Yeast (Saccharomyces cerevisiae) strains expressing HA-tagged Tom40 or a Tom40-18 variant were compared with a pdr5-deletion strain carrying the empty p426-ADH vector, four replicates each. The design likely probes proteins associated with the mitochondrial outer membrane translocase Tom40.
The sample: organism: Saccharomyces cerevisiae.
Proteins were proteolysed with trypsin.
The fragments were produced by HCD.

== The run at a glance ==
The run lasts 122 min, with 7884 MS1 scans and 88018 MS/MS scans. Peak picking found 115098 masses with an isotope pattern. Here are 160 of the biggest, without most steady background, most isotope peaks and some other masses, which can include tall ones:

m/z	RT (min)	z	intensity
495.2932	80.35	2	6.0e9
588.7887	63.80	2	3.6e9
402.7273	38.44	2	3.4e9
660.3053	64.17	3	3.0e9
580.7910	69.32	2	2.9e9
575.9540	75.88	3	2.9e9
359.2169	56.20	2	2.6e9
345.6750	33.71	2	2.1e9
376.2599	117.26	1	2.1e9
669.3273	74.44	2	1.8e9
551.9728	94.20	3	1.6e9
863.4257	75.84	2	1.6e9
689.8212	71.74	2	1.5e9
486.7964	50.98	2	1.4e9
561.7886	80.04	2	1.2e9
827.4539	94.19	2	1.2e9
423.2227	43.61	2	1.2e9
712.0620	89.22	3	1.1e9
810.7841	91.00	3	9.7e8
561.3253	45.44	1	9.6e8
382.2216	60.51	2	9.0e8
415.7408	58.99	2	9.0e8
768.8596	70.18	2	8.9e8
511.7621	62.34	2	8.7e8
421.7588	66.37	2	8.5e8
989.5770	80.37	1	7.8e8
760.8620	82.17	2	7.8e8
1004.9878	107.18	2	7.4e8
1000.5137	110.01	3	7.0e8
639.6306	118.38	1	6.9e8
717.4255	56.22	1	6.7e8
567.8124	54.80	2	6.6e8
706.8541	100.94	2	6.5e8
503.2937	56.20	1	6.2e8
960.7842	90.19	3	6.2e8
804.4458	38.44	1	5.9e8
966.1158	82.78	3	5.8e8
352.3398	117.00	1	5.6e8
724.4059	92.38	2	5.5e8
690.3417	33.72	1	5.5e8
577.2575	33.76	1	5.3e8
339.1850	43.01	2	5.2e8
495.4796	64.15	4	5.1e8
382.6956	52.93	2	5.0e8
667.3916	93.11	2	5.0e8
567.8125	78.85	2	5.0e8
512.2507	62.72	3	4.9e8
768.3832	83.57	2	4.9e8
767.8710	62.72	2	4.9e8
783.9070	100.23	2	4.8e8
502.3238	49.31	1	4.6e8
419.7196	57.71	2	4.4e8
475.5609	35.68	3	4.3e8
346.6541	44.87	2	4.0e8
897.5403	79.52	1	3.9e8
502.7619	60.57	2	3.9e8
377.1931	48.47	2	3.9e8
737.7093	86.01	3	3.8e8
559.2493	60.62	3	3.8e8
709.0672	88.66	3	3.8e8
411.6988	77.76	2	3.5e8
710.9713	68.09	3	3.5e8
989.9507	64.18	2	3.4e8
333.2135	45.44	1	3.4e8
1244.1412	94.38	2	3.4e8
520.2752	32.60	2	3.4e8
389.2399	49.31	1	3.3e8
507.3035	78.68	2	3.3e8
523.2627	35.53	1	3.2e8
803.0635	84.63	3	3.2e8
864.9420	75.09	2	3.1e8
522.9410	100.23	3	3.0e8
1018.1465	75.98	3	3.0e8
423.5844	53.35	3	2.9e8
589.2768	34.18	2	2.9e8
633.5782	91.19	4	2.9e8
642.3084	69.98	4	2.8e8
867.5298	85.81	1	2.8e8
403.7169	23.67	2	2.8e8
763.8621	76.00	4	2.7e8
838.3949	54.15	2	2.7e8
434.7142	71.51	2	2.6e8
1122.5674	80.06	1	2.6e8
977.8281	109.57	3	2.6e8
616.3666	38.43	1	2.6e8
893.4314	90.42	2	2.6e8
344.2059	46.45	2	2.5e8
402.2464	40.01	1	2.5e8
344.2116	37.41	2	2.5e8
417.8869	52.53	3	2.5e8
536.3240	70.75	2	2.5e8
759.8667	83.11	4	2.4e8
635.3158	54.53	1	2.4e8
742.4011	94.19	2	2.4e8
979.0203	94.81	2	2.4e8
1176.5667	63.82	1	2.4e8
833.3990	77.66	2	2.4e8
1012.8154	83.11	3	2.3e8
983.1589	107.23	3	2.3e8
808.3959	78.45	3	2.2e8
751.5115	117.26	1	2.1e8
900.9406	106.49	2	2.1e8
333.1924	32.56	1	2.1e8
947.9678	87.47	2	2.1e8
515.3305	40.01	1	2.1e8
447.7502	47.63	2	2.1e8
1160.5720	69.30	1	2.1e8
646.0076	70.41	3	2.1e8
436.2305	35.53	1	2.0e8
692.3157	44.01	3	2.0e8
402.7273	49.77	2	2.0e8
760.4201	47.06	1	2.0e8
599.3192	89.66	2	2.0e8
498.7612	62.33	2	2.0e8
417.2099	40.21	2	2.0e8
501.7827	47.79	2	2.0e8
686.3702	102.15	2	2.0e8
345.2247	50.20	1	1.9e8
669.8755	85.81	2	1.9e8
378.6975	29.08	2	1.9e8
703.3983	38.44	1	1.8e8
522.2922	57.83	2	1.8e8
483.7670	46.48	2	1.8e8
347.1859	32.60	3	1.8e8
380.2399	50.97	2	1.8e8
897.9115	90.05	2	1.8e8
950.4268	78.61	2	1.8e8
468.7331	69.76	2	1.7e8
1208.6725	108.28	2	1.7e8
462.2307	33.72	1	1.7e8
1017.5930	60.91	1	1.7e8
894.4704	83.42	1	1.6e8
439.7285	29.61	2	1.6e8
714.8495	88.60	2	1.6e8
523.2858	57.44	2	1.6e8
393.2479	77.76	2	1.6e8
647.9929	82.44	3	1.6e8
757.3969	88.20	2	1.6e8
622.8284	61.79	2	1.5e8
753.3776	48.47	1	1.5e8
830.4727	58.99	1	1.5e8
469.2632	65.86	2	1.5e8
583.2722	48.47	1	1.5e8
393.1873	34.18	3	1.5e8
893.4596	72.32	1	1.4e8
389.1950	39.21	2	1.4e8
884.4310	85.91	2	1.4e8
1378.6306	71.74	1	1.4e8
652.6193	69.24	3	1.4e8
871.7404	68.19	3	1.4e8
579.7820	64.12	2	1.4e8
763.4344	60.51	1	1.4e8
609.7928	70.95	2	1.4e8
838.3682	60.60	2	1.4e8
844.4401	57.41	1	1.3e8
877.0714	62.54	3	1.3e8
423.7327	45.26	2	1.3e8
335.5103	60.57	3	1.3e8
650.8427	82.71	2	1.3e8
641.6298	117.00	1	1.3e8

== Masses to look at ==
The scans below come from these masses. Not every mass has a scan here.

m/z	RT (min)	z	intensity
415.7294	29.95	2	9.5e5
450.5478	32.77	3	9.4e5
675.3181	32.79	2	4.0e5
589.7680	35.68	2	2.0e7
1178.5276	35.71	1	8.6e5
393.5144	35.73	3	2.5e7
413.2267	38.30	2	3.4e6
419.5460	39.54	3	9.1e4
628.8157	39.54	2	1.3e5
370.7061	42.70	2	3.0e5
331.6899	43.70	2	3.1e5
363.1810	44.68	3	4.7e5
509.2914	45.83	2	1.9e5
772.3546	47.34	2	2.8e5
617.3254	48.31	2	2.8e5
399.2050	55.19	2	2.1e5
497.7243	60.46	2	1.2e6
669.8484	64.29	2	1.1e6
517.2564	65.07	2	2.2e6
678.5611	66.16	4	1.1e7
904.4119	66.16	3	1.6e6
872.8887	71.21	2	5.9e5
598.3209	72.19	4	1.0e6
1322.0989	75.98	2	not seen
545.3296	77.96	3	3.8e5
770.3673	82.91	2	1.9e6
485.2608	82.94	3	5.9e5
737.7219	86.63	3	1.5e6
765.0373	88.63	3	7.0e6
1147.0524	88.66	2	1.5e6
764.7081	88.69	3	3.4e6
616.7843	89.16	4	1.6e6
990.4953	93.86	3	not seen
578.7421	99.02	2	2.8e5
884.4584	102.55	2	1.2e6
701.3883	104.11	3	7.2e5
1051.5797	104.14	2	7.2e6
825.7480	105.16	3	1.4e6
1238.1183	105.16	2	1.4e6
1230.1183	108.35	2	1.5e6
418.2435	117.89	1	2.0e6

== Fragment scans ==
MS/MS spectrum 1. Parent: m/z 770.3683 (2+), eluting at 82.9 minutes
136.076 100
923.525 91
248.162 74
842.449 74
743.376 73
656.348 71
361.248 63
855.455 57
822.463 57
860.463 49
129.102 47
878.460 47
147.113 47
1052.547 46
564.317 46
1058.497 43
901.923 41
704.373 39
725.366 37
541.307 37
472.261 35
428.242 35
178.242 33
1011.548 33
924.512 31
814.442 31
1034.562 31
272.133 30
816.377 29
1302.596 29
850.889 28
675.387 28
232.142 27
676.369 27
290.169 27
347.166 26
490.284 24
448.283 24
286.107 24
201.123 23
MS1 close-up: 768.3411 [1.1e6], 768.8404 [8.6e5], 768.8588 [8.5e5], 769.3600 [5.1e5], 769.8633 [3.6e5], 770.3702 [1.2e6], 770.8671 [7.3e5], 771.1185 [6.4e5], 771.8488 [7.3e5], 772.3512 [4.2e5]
Interpretation: GDNSNETFSNILTK
Confidence in the match: highly likely
Alternative assignments: nothing close
Peak annotations: 147.113 (y1); 248.162 (y2); 361.248 (y3); 822.463 (y7); 923.525 (y8); 1052.547 (y9); 129.102 (y1-H2O); 1034.562 (y9-H2O)

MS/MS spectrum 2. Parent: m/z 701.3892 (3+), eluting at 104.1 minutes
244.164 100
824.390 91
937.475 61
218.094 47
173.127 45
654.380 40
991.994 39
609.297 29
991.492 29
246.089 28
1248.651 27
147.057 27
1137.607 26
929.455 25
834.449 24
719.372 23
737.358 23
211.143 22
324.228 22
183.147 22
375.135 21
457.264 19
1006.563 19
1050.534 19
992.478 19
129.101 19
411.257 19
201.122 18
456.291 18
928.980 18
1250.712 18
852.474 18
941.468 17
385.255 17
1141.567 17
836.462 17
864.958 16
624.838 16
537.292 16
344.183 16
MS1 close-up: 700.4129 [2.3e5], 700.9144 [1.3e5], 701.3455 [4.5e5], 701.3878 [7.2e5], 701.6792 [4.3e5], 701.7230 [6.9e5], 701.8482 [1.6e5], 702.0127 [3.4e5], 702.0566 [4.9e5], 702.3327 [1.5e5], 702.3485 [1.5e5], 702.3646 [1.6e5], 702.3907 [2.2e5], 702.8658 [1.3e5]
Interpretation: SLPLLSSGVPTIISQSNFNK
Confidence in the match: highly likely
Alternative assignments: nothing close
Peak annotations: 609.297 (y5); 737.358 (y6); 824.390 (y7); 937.475 (y8); 1248.651 (y11); 624.838 (y11^2); 201.122 (b2); 411.257 (b4); 129.101 (y1-H2O); 173.127 (a2); 324.228 (internal LPL)

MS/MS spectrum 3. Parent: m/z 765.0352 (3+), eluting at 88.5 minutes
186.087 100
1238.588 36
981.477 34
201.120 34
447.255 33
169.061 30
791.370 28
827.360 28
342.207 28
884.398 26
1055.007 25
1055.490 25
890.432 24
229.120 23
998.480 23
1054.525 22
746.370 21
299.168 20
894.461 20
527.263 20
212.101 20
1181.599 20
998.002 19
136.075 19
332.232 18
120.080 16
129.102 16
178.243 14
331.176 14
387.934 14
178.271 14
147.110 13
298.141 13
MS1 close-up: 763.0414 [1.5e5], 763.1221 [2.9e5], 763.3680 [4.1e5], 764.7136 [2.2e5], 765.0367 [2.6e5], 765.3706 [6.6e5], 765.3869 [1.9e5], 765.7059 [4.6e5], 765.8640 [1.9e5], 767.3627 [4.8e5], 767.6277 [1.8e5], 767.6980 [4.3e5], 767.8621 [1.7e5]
Interpretation: GQLDLINDGEGSLSNFADN(+0.98)GKK
Confidence in the match: highly likely
Alternative assignments: nothing close
Peak annotations: 147.110 (y1); 332.232 (y3); 447.255 (y4); 981.477 (y9); 1181.599 (y11); 1238.588 (y12); 827.360 (y16^2); 1054.525 (y20^2); 186.087 (b2); 299.168 (b3); 1055.490 (b10); 129.102 (y1-H2O); 169.061 (b2-NH3); 201.120 (internal SL); 229.120 (internal LD); 120.080 (immonium F)

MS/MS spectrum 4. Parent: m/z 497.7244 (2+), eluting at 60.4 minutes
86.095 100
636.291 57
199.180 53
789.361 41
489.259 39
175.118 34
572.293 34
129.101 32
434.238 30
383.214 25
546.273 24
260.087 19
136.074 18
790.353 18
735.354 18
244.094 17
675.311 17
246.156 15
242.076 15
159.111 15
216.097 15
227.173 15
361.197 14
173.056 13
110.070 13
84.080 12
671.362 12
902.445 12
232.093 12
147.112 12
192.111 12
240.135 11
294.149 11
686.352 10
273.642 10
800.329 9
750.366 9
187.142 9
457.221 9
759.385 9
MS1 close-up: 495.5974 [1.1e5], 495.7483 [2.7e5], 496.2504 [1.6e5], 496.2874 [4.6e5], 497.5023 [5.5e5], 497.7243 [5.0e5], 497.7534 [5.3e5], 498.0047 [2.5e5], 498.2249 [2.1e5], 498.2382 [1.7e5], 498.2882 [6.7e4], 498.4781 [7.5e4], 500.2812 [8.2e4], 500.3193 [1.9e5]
Interpretation: DGSVM(+15.99)QWR
Confidence in the match: almost certain
Alternative assignments: nothing close
Peak annotations: 175.118 (y1); 361.197 (y2); 489.259 (y3); 636.291 (y4); 735.354 (y5); 173.056 (b2); 260.087 (b3); 572.293 (y4-CH4SO); 671.362 (y5-CH4SO); 242.076 (b3-H2O); 232.093 (a3)

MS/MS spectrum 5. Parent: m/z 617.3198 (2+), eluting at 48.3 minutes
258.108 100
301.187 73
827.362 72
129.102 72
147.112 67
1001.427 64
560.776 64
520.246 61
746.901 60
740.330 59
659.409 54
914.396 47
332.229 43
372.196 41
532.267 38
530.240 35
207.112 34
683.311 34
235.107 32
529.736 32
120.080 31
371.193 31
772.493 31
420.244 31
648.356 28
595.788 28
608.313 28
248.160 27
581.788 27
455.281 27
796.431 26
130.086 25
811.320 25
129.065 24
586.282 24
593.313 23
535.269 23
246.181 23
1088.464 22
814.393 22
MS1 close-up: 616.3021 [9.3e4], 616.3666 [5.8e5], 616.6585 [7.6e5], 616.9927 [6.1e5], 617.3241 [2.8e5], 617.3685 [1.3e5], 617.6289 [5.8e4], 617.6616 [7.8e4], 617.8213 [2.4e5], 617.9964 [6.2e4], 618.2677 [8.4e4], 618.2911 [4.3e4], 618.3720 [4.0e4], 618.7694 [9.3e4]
Interpretation: LGDDGKIDTATK
Confidence in the match: almost certain
Alternative assignments: nothing close
Peak annotations: 147.112 (y1); 248.160 (y2); 420.244 (y4); 535.269 (y5); 648.356 (y6); 532.267 (y10^2); 560.776 (y11^2); 586.282 (b6); 814.393 (b8); 129.102 (y1-H2O); 130.086 (y1-NH3); 301.187 (y3-H2O); 608.313 (p-H2O^2)
Probably mixed in: FSSSSGYGGGSSR (2+, m/z 618.27): 235.107 (b2); 520.246 (y6); 683.311 (y7); 740.330 (y8); 827.362 (y9); 914.396 (y10); 1001.427 (y11); 1088.464 (y12)

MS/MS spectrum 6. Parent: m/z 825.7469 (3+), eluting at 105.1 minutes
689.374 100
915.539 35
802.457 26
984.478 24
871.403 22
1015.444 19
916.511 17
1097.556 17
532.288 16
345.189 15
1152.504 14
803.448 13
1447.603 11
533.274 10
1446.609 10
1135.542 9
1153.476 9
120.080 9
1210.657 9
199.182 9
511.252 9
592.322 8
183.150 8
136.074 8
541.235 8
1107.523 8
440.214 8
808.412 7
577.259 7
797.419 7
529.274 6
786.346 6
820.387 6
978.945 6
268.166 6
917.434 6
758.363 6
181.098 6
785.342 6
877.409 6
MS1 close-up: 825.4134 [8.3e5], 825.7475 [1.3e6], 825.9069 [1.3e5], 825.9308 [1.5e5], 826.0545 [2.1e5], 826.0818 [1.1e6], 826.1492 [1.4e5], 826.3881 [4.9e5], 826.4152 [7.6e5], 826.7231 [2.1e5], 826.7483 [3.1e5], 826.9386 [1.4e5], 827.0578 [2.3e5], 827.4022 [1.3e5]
Interpretation: YQQLNETM(+15.99)GALLLLNNDFAYK
Confidence in the match: highly likely
Alternative assignments: nothing close
Peak annotations: 871.403 (y7); 984.478 (y8); 1097.556 (y9); 1210.657 (y10); 533.274 (b4); 877.409 (b7); 1152.504 (b10); 511.252 (y4-NH3); 689.374 (y12-NH3^2); 120.080 (immonium F); 136.074 (immonium Y)

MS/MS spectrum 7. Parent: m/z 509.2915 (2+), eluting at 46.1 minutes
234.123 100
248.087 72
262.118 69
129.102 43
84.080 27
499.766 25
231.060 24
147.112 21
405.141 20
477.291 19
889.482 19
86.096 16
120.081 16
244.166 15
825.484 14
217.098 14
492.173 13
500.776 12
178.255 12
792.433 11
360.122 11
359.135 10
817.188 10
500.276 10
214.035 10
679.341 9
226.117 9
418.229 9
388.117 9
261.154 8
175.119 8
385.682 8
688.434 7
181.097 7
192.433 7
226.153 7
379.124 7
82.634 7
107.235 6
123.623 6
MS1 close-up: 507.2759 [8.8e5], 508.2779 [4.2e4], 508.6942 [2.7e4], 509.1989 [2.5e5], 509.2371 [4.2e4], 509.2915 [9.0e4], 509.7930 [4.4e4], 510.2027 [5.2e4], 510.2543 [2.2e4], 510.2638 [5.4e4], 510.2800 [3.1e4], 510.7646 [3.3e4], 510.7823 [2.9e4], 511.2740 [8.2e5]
Interpretation: KPLSM(+15.99)ALNK
Confidence in the match: highly likely
Alternative assignments: nothing close
Peak annotations: 147.112 (y1); 261.154 (y2); 679.341 (y6); 792.433 (y7); 889.482 (y8); 226.153 (b2); 129.102 (y1-H2O); 825.484 (y8-CH4SO); 477.291 (p-CH4SO^2); 500.776 (p-NH3^2); 84.080 (immonium K-NH3); 86.096 (immonium L/I)

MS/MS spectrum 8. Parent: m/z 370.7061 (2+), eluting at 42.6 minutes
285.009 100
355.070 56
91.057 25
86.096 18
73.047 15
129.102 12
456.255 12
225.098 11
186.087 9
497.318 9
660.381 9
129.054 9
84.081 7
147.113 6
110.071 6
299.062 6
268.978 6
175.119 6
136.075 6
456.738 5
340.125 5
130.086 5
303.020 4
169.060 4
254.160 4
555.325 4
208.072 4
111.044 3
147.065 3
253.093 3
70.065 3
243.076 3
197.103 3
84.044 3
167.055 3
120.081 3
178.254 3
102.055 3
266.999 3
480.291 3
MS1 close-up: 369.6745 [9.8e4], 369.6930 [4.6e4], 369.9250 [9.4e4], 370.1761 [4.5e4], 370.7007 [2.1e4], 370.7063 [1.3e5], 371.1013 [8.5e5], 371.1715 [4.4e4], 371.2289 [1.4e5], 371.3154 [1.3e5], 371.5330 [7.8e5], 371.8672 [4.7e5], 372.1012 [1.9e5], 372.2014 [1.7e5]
Interpretation: GQVPSPR
Confidence in the match: less likely
Alternative assignments: ANVAHTK - less likely
Another sequence also explains some of the peaks.
Peak annotations, taking the likeliest candidate: 175.119 (y1); 456.255 (y4); 555.325 (y5); 186.087 (b2); 254.160 (y2-H2O); 169.060 (b2-NH3); 70.065 (immonium P); 84.044 (immonium Q-NH3)

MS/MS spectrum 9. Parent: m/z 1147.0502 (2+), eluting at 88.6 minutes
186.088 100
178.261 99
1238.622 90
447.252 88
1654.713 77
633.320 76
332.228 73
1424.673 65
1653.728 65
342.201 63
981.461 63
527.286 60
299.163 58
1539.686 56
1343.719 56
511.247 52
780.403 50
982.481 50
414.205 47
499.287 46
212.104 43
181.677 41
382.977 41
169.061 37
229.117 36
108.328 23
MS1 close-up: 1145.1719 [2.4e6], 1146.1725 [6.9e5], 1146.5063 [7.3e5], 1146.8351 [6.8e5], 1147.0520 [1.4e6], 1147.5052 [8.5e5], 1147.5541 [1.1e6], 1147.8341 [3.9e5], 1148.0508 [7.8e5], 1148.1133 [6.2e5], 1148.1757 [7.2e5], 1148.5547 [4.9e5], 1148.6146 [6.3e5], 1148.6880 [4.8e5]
Same neutral mass as scan 3, in a different charge state and at about the same time. Recurring here: scan 3's b2, y3, y4 and y9.
Interpretation: GQLDLINDGEGSLSNFADN(+0.98)GKK
Confidence in the match: almost certain
Alternative assignments: nothing close
Peak annotations: 332.228 (y3); 447.252 (y4); 633.320 (y6); 780.403 (y7); 981.461 (y9); 1238.622 (y12); 1424.673 (y14); 1539.686 (y15); 1653.728 (y16); 186.088 (b2); 414.205 (b4); 527.286 (b5); 169.061 (b2-NH3); 499.287 (a5); 229.117 (internal LD); 342.201 (internal LDL)

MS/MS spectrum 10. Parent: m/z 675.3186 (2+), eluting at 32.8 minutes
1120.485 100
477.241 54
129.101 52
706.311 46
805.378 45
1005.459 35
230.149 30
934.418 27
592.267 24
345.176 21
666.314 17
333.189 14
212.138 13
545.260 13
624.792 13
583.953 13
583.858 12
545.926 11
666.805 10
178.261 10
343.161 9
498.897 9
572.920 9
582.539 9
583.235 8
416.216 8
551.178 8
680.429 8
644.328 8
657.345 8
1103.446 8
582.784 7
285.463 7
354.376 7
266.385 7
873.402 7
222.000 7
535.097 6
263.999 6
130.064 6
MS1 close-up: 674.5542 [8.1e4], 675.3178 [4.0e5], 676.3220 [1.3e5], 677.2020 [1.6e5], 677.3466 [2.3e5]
Interpretation: TKDAEVNN(+0.98)GSSAR
Confidence in the match: almost certain
Alternative assignments: nothing close
Peak annotations: 333.189 (y3); 477.241 (y5); 592.267 (y6); 706.311 (y7); 805.378 (y8); 934.418 (y9); 1005.459 (y10); 1120.485 (y11); 624.792 (y12^2); 230.149 (b2); 345.176 (b3); 416.216 (b4); 545.260 (b5); 644.328 (b6); 873.402 (b8); 1103.446 (y11-NH3); 212.138 (b2-H2O); 666.314 (p-H2O^2); 666.805 (p-NH3^2); 343.161 (internal EVN)

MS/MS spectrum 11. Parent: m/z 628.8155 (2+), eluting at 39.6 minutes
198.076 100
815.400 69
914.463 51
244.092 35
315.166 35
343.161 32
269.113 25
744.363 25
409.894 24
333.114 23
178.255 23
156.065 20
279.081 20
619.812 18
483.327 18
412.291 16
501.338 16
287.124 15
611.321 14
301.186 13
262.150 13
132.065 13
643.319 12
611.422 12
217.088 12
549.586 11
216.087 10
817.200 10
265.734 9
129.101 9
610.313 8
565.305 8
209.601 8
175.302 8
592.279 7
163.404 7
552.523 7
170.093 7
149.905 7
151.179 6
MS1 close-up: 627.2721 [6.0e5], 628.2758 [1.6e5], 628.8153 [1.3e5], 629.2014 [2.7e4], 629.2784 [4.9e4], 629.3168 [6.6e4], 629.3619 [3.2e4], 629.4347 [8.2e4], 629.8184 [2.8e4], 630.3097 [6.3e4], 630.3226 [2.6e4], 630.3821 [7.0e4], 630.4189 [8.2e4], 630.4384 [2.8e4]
Interpretation: GADVVATTNSHGK
Confidence in the match: highly likely
Alternative assignments: nothing close
Peak annotations: 643.319 (y6); 744.363 (y7); 815.400 (y8); 914.463 (y9); 244.092 (b3); 343.161 (b4); 129.101 (y1-H2O); 315.166 (a4); 619.812 (p-H2O^2)

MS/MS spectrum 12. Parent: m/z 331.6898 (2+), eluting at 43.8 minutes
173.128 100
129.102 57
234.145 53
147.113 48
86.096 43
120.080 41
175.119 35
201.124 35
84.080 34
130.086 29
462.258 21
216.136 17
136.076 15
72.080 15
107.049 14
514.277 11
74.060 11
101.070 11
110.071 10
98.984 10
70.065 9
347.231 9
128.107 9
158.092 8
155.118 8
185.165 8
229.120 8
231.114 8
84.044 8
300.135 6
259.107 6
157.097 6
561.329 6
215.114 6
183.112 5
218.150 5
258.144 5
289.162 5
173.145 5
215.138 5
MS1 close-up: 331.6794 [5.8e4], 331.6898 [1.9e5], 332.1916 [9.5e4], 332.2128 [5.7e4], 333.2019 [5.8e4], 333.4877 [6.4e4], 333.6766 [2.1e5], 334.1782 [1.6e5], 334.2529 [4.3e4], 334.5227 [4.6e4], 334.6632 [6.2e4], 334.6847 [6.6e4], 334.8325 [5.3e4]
Interpretation: TVSLSGV
Confidence in the match: more likely than not
Alternative assignments: nothing close
Peak annotations: 462.258 (y5); 561.329 (y6); 201.124 (b2); 157.097 (y2-H2O); 183.112 (b2-H2O); 74.060 (a1); 173.128 (a2); 258.144 (internal LSG); 72.080 (immonium V); 86.096 (immonium L/I)

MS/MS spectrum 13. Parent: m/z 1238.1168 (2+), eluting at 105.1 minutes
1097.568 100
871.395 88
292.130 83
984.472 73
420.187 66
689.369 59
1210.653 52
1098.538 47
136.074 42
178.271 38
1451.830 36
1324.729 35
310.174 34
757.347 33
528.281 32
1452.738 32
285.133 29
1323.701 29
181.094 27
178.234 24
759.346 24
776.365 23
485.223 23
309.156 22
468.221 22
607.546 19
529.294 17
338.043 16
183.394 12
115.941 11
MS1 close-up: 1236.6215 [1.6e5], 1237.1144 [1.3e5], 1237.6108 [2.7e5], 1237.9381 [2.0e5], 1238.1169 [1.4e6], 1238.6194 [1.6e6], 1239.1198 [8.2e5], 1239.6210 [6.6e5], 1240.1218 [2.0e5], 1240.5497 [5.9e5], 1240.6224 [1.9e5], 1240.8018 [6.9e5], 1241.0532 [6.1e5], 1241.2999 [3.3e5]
Same neutral mass as scan 6, at another charge and at about the same time. Shared peaks include scan 6's y7, y8, y9 and y10.
Interpretation: YQQLNETM(+15.99)GALLLLNNDFAYK
Confidence in the match: almost certain
Alternative assignments: nothing close
Peak annotations: 310.174 (y2); 528.281 (y4); 757.347 (y6); 871.395 (y7); 984.472 (y8); 1097.568 (y9); 1210.653 (y10); 292.130 (b2); 420.187 (b3); 776.365 (b6); 689.369 (y12-NH3^2); 136.074 (immonium Y)

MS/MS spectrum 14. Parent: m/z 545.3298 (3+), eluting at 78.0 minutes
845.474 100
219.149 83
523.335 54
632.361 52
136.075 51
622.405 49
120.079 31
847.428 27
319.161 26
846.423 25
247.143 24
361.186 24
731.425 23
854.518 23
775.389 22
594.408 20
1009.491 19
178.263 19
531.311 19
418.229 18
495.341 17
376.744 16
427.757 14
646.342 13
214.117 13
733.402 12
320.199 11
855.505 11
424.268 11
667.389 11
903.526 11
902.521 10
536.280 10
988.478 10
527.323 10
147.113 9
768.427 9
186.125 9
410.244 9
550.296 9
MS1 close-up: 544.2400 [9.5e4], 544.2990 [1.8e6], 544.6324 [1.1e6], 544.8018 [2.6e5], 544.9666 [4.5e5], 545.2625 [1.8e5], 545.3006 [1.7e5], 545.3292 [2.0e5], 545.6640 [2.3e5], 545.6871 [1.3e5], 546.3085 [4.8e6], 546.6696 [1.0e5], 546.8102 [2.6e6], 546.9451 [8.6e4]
Interpretation: unidentified

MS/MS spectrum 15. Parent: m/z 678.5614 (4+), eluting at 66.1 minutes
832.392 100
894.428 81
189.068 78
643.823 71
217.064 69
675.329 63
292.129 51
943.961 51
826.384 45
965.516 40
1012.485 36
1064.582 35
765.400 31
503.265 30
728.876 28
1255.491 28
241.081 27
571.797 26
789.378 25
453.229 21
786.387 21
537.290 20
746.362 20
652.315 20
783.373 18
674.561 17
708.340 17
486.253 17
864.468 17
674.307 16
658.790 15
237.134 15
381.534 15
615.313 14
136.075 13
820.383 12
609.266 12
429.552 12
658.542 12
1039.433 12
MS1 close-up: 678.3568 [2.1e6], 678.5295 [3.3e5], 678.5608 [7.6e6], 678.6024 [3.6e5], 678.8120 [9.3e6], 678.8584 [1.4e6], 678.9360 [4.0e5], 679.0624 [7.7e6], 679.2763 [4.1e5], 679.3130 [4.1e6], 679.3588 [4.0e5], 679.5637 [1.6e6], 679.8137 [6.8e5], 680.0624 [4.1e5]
Interpretation: [+42.0106]-C[+71.0371]EENVHVSEDVAGSHGSFTNARPR
Confidence in the match: highly likely
Alternative assignments: nothing close
Peak annotations: 503.265 (y9^2); 571.797 (y10^2); 381.534 (y10^3); 615.313 (y11^2); 643.823 (y12^2); 429.552 (y12^3); 453.229 (y13^3); 728.876 (y14^2); 486.253 (y14^3); 786.387 (y15^2); 894.428 (y17^2); 943.961 (y18^2); 1012.485 (y19^2); 675.329 (y19^3); 746.362 (y21^3); 789.378 (y22^3); 832.392 (y23^3); 217.064 (b1); 1255.491 (b10); 189.068 (a1); 674.307 (p-NH3^4); 237.134 (internal VH); 292.129 (internal GSF); 674.561 (p-NH3^4 M+1)

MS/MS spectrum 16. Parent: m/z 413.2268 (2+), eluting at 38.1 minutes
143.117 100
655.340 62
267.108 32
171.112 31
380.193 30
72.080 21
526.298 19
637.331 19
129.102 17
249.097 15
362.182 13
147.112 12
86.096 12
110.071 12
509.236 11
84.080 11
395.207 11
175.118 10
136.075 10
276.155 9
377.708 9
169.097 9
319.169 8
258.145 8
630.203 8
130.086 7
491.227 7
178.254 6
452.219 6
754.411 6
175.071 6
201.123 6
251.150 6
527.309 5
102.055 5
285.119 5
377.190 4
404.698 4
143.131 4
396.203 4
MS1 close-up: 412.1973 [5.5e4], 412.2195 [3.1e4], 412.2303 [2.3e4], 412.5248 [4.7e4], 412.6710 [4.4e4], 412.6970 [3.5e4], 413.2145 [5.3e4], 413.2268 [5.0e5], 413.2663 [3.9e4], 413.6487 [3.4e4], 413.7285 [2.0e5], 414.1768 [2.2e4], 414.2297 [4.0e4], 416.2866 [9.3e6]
Interpretation: AVEIHEK
Confidence in the match: almost certain
Alternative assignments: nothing close
Peak annotations: 147.112 (y1); 276.155 (y2); 526.298 (y4); 655.340 (y5); 754.411 (y6); 377.708 (y6^2); 171.112 (b2); 129.102 (y1-H2O); 130.086 (y1-NH3); 258.145 (y2-H2O); 395.207 (y3-H2O); 637.331 (y5-H2O); 319.169 (y5-H2O^2); 143.117 (a2); 249.097 (internal HE-H2O); 251.150 (internal IH); 267.108 (internal HE); 362.182 (internal EIH-H2O); 380.193 (internal EIH); 509.236 (internal EIHE); 72.080 (immonium V); 84.080 (immonium K-NH3); 86.096 (immonium L/I); 102.055 (immonium E); 110.071 (immonium H)

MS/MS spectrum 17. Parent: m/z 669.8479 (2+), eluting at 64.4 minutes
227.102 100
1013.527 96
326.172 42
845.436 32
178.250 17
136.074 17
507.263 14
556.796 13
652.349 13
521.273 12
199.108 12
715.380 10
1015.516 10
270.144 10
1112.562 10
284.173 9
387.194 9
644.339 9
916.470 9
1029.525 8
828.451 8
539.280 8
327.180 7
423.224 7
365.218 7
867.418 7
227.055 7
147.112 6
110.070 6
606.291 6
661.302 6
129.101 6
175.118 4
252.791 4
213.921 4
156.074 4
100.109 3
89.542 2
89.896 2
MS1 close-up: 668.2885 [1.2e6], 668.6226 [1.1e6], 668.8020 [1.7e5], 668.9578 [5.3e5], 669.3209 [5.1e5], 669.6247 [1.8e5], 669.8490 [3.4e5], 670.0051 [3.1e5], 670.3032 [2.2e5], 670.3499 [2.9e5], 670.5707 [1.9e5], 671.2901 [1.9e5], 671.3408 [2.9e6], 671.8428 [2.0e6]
Interpretation: PEVPAPTKNEEK
Confidence in the match: highly likely
Alternative assignments: nothing close
Peak annotations: 147.112 (y1); 845.436 (y7); 916.470 (y8); 1013.527 (y9); 507.263 (y9^2); 556.796 (y10^2); 227.102 (b2); 326.172 (b3); 423.224 (b4); 129.101 (y1-H2O); 387.194 (y3-H2O); 199.108 (a2); 270.144 (internal APT); 365.218 (internal VPAP)

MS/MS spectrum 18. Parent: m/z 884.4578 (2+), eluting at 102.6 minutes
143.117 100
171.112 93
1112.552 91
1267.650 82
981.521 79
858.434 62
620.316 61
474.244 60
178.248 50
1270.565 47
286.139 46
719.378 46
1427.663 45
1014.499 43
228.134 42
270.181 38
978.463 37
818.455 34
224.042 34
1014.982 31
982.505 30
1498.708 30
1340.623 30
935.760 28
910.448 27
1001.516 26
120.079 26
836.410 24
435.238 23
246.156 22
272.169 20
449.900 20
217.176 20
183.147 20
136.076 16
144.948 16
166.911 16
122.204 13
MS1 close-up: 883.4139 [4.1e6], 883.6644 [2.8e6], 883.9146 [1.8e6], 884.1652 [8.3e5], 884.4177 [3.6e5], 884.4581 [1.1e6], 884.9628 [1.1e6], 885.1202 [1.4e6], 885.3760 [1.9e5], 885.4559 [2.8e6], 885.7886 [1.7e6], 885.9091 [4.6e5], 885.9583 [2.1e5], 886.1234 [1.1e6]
Interpretation: AVVASDIMYVVGQYPR
Confidence in the match: almost certain
Alternative assignments: nothing close
Peak annotations: 272.169 (y2); 435.238 (y3); 620.316 (y5); 719.378 (y6); 818.455 (y7); 981.521 (y8); 1112.552 (y9); 1498.708 (y13); 171.112 (b2); 270.181 (b3); 143.117 (a2); 136.076 (immonium Y)

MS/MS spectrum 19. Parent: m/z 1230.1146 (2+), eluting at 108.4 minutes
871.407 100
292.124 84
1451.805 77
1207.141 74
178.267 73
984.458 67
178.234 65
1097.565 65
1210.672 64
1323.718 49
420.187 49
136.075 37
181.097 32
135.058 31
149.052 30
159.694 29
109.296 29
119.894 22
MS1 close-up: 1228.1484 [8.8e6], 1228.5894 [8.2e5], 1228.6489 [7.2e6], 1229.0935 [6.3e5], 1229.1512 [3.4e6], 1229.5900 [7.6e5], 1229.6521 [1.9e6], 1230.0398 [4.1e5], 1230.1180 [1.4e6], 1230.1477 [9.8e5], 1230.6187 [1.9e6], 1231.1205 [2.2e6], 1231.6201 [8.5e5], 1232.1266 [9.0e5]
Compared with scan 13, this peptide measures about 16.00 Da lighter. Shared peaks include that scan's b2, b3, y7 and y9.
Interpretation: YQQLNETMGALLLLNNDFAYK
Confidence in the match: highly likely
Alternative assignments: nothing close
Peak annotations: 871.407 (y7); 1097.565 (y9); 1323.718 (y11); 1451.805 (y13); 292.124 (b2); 420.187 (b3); 136.075 (immonium Y)

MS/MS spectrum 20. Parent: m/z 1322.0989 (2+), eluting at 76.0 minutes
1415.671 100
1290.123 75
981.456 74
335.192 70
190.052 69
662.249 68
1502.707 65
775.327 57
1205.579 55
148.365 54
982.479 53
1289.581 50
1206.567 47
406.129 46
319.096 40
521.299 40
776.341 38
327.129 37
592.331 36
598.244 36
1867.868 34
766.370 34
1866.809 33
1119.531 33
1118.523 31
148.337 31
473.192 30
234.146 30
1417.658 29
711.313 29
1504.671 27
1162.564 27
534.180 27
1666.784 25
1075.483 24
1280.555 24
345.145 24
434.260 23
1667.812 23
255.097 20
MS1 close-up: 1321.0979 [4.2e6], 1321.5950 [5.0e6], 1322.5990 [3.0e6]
Interpretation: (+42.01)-M(+15.99)ESQQLSQNSPTFHGSAYASVTSK
Confidence in the match: highly likely
Alternative assignments: nothing close
Peak annotations: 234.146 (y2); 335.192 (y3); 434.260 (y4); 521.299 (y5); 592.331 (y6); 1119.531 (y21^2); 190.052 (b1); 319.096 (b2); 406.129 (b3); 534.180 (b4); 662.249 (b5); 775.327 (b6); 982.479 (y19-H2O^2); 255.097 (b2-CH4SO); 598.244 (b5-CH4SO)

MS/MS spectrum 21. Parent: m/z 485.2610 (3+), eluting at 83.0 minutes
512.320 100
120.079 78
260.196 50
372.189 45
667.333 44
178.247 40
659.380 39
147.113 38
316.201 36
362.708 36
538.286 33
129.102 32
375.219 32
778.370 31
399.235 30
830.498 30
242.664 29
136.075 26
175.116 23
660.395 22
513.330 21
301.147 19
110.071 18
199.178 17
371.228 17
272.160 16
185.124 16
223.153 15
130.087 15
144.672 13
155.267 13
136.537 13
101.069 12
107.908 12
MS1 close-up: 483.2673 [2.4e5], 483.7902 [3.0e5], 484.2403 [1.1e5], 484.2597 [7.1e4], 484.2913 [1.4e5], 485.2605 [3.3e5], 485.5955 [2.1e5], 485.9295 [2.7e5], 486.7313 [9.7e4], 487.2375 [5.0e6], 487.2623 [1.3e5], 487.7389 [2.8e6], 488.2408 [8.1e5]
Interpretation: LRELFQEYDIK
Confidence in the match: almost certain
Alternative assignments: nothing close
Peak annotations: 147.113 (y1); 260.196 (y2); 375.219 (y3); 538.286 (y4); 667.333 (y5); 399.235 (b3); 512.320 (b4); 659.380 (b5); 129.102 (y1-H2O); 130.087 (y1-NH3); 778.370 (y6-NH3); 101.069 (immonium Q); 120.079 (immonium F); 136.075 (immonium Y)

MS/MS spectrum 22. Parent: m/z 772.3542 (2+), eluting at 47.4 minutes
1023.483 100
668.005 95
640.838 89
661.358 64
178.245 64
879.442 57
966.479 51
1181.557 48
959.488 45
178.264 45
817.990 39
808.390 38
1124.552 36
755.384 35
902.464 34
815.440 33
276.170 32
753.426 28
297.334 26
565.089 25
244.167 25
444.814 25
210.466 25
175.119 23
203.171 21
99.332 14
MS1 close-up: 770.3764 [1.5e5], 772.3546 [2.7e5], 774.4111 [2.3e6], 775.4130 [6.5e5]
Interpretation: SSSTGTGSAM(+15.99)SGGLATR
Confidence in the match: almost certain
Alternative assignments: nothing close
Peak annotations: 175.119 (y1); 276.170 (y2); 661.358 (y7); 808.390 (y8); 879.442 (y9); 966.479 (y10); 1023.483 (y11); 1124.552 (y12); 1181.557 (y13); 815.440 (y9-CH4SO); 902.464 (y10-CH4SO); 959.488 (y11-CH4SO)

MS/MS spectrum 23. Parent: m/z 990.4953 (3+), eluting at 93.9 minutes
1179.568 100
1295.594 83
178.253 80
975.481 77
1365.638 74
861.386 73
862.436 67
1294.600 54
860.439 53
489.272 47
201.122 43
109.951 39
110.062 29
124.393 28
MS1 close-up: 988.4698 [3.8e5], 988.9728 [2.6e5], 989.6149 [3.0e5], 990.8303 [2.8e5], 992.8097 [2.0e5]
Interpretation: KTLSNATSATISIDSLADGFDYHASINR with an M+1 precursor
Confidence in the match: about even
Alternative assignments: nothing close
Peak annotations: 860.439 (y7); 975.481 (y8); 1179.568 (y10); 1294.600 (y11); 1365.638 (y12); 1295.594 (y11 M+1)

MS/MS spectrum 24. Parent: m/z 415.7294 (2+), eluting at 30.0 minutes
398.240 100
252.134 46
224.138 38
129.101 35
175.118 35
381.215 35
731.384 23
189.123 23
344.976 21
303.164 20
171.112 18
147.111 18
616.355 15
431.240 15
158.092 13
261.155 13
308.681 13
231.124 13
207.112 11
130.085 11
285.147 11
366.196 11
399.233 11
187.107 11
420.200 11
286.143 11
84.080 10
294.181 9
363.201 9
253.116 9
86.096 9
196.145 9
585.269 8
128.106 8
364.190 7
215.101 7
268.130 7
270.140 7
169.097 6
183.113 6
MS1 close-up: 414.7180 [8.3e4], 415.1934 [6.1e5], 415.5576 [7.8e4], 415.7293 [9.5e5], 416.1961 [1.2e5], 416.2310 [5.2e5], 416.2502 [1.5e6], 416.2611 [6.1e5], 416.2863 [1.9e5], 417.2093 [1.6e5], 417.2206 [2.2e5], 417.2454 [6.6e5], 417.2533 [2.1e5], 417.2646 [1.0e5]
Interpretation: VDGKHFK
Confidence in the match: more likely than not
Alternative assignments: nothing close
Peak annotations: 147.111 (y1); 294.181 (y2); 431.240 (y3); 616.355 (y5); 308.681 (y5^2); 731.384 (y6); 366.196 (y6^2); 215.101 (b2); 129.101 (y1-H2O); 130.085 (y1-NH3); 187.107 (a2); 84.080 (immonium K-NH3)

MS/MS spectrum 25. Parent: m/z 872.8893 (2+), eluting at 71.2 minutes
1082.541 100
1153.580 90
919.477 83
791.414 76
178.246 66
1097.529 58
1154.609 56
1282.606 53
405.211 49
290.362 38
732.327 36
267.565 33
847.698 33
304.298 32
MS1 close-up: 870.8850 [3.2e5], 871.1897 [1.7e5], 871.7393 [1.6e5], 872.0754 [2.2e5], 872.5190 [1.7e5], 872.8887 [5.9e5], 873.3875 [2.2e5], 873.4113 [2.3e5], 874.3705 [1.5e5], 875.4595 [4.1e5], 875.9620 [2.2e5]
Interpretation: DAM(+15.99)EEAYQTTALTER
Confidence in the match: highly likely
Alternative assignments: nothing close
Peak annotations: 405.211 (y3); 791.414 (y7); 919.477 (y8); 1082.541 (y9); 1153.580 (y10); 1282.606 (y11)

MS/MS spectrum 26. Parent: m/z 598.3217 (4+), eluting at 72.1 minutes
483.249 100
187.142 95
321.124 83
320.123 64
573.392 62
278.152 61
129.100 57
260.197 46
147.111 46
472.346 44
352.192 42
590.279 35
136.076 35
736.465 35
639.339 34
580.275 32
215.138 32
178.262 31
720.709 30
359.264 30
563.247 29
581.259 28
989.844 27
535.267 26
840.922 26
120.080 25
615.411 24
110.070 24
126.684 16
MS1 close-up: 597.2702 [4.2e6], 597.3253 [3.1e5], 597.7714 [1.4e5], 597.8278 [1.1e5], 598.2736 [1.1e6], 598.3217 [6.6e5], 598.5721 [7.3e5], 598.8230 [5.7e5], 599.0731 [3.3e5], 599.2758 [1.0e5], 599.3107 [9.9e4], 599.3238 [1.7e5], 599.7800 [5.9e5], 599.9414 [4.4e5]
Interpretation: TIHLTKPTKEEM(+15.99)DNYTLVLK
Confidence in the match: highly likely
Alternative assignments: nothing close
Peak annotations: 147.111 (y1); 260.197 (y2); 359.264 (y3); 472.346 (y4); 573.392 (y5); 736.465 (y6); 215.138 (b2); 352.192 (b3); 129.100 (y1-H2O); 187.142 (a2); 110.070 (immonium H); 136.076 (immonium Y)

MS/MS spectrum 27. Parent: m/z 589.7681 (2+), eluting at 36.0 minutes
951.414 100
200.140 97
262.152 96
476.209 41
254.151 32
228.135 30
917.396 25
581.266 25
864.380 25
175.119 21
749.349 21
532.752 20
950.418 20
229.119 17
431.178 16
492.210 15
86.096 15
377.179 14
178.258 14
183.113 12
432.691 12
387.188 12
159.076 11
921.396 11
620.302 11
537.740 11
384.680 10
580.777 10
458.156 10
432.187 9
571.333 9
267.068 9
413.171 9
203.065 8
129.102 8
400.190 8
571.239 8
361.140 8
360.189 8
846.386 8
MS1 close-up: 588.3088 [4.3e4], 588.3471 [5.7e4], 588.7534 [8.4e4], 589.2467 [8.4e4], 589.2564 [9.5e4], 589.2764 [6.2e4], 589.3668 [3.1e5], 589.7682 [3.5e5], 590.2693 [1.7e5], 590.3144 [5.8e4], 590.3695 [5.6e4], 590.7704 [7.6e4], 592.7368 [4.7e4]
Interpretation: NLSDEKN(+0.98)DSR
Confidence in the match: almost certain
Alternative assignments: nothing close
Peak annotations: 175.119 (y1); 262.152 (y2); 377.179 (y3); 492.210 (y4); 620.302 (y5); 749.349 (y6); 864.380 (y7); 432.691 (y7^2); 951.414 (y8); 476.209 (y8^2); 532.752 (y9^2); 228.135 (b2); 917.396 (b8); 413.171 (b4-NH3); 200.140 (a2); 580.777 (p-H2O^2); 581.266 (p-NH3^2); 86.096 (immonium L/I)

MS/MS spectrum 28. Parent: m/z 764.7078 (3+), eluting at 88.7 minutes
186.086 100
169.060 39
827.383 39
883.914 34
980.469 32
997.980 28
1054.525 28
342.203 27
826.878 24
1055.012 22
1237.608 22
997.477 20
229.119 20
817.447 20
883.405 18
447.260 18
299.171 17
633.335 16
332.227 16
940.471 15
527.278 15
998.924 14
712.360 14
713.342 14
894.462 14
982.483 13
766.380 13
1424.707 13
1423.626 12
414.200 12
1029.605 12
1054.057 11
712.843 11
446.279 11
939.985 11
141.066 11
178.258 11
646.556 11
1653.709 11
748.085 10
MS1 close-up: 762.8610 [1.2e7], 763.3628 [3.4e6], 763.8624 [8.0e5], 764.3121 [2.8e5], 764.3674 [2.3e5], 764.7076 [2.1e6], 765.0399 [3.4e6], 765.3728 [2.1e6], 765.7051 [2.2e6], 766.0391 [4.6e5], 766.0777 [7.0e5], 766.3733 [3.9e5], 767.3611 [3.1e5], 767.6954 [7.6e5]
Relative to scan 3, this peptide measures about 0.98 Da lighter. Recurring here: that scan's b2, b3 and y3. Shifted by that mass, divided by the ion's charge: scan 3's y4 to 446.279, y12 to 1237.608, y16^2 to 826.878.
Interpretation: GQLDLINDGEGSLSNFADNGKK
Confidence in the match: highly likely
Alternative assignments: nothing close
Peak annotations: 332.227 (y3); 446.279 (y4); 980.469 (y9); 1237.608 (y12); 826.878 (y16^2); 883.405 (y17^2); 997.477 (y19^2); 186.086 (b2); 299.171 (b3); 414.200 (b4); 527.278 (b5); 169.060 (b2-NH3); 229.119 (internal LD); 342.203 (internal LDL); 827.383 (y16^2 M+1); 883.914 (y17^2 M+1); 997.980 (y19^2 M+1)

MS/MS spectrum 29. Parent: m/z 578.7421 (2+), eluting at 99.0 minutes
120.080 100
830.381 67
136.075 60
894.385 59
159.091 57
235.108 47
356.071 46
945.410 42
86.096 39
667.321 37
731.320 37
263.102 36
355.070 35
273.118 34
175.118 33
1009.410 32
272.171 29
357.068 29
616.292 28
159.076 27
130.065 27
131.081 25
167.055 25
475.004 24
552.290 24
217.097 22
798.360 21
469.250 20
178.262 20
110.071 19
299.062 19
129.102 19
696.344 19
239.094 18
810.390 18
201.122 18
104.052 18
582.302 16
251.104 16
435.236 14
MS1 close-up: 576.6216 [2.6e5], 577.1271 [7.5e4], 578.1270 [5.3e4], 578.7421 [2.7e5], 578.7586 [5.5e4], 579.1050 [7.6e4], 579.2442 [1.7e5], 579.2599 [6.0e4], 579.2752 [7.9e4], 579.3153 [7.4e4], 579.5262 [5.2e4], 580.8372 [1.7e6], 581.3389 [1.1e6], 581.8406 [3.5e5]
Interpretation: FDYDM(+15.99)FFR
Confidence in the match: almost certain
Alternative assignments: nothing close
Peak annotations: 175.118 (y1); 616.292 (y4); 731.320 (y5); 894.385 (y6); 1009.410 (y7); 263.102 (b2); 552.290 (y4-CH4SO); 667.321 (y5-CH4SO); 830.381 (y6-CH4SO); 945.410 (y7-CH4SO); 235.108 (a2); 104.052 (immonium M); 120.080 (immonium F); 136.075 (immonium Y)

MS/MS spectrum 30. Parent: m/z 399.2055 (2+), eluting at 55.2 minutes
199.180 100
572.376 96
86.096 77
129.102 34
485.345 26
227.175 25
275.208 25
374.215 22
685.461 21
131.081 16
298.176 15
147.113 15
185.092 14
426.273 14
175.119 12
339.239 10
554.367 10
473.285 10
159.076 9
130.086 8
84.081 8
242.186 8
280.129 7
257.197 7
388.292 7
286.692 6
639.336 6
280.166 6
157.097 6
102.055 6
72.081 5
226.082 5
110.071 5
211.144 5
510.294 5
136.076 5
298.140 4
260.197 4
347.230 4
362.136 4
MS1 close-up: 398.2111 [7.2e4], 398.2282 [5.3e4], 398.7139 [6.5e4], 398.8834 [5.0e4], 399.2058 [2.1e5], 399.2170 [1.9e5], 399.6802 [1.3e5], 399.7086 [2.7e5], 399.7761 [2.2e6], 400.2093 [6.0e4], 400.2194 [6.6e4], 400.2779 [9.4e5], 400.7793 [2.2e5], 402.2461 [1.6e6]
Interpretation: SAEYSLK
Confidence in the match: almost certain
Alternative assignments: nothing close
Peak annotations: 147.113 (y1); 260.197 (y2); 347.230 (y3); 510.294 (y4); 639.336 (y5); 159.076 (b2); 129.102 (y1-H2O); 130.086 (y1-NH3); 242.186 (y2-H2O); 131.081 (a2); 84.081 (immonium K-NH3); 86.096 (immonium L/I); 102.055 (immonium E); 136.076 (immonium Y)

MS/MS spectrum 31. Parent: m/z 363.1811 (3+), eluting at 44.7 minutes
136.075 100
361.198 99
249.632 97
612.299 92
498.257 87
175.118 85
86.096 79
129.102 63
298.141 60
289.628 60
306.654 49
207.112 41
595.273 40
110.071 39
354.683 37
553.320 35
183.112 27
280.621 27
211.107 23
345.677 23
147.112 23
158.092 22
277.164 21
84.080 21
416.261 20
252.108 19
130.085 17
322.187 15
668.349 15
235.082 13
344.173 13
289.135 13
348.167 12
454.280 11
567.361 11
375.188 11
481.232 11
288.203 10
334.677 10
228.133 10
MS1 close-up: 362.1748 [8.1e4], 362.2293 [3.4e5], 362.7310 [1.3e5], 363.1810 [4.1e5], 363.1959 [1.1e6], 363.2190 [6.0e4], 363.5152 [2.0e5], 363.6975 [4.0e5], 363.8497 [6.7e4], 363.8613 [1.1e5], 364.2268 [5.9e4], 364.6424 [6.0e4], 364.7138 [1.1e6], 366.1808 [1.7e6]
Interpretation: AYNADHQLR
Confidence in the match: almost certain
Alternative assignments: nothing close
Peak annotations: 175.118 (y1); 288.203 (y2); 416.261 (y3); 553.320 (y4); 277.164 (y4^2); 668.349 (y5); 334.677 (y5^2); 158.092 (y1-NH3); 207.112 (a2); 86.096 (immonium L/I); 110.071 (immonium H); 136.075 (immonium Y)

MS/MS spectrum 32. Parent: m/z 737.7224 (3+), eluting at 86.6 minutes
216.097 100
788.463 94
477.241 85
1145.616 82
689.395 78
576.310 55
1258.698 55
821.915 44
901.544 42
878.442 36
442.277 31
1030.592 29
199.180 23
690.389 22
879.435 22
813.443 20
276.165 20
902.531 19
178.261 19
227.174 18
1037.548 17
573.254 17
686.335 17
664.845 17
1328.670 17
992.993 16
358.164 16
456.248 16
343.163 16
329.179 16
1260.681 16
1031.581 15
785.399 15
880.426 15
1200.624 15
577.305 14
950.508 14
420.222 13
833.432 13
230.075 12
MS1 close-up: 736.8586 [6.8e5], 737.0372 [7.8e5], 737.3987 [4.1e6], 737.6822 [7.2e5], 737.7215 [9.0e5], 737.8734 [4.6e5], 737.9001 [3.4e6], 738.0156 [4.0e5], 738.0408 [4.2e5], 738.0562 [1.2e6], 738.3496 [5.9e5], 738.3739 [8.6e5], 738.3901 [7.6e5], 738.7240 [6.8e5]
Interpretation: LLNDIGGSIGAYSHSQGVPGIR
Confidence in the match: highly likely
Alternative assignments: nothing close
Peak annotations: 442.277 (y4); 813.443 (y8); 950.508 (y9); 1037.548 (y10); 1200.624 (y11); 1328.670 (y13); 664.845 (y13^2); 821.915 (y17^2); 992.993 (y20^2); 227.174 (b2); 456.248 (b4); 199.180 (a2); 329.179 (internal SIGA); 343.163 (internal LND)

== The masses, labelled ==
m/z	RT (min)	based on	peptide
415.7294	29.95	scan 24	VDGKHFK (uncertain)
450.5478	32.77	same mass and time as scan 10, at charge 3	TKDAEVNN(+0.98)GSSAR
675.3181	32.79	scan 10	TKDAEVNN(+0.98)GSSAR
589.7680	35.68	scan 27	NLSDEKN(+0.98)DSR
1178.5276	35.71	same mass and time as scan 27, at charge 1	NLSDEKN(+0.98)DSR
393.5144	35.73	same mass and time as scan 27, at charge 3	NLSDEKN(+0.98)DSR
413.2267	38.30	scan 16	AVEIHEK
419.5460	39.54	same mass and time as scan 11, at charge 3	GADVVATTNSHGK
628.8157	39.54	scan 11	GADVVATTNSHGK
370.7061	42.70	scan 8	GQVPSPR (only a guess)
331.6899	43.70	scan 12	TVSLSGV (uncertain)
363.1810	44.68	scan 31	AYNADHQLR
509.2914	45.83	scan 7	KPLSM(+15.99)ALNK
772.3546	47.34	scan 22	SSSTGTGSAM(+15.99)SGGLATR
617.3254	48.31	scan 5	LGDDGKIDTATK
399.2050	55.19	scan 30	SAEYSLK
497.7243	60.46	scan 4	DGSVM(+15.99)QWR
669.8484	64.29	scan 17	PEVPAPTKNEEK
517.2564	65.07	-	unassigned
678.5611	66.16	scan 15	[+42.0106]-C[+71.0371]EENVHVSEDVAGSHGSFTNARPR
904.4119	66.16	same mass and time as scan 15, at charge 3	[+42.0106]-C[+71.0371]EENVHVSEDVAGSHGSFTNARPR
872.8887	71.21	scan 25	DAM(+15.99)EEAYQTTALTER
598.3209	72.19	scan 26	TIHLTKPTKEEM(+15.99)DNYTLVLK
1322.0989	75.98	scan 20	(+42.01)-M(+15.99)ESQQLSQNSPTFHGSAYASVTSK
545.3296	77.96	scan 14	unassigned
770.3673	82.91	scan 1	GDNSNETFSNILTK
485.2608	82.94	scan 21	LRELFQEYDIK
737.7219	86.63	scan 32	LLNDIGGSIGAYSHSQGVPGIR
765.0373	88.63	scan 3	GQLDLINDGEGSLSNFADN(+0.98)GKK
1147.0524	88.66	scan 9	GQLDLINDGEGSLSNFADN(+0.98)GKK
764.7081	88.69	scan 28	GQLDLINDGEGSLSNFADNGKK
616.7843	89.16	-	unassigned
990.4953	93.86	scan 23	KTLSNATSATISIDSLADGFDYHASINR with an M+1 precursor (uncertain)
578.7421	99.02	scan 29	FDYDM(+15.99)FFR
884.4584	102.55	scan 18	AVVASDIMYVVGQYPR
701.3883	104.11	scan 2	SLPLLSSGVPTIISQSNFNK
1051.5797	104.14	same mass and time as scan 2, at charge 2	SLPLLSSGVPTIISQSNFNK
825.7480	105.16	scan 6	YQQLNETM(+15.99)GALLLLNNDFAYK
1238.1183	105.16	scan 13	YQQLNETM(+15.99)GALLLLNNDFAYK
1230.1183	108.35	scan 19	YQQLNETMGALLLLNNDFAYK
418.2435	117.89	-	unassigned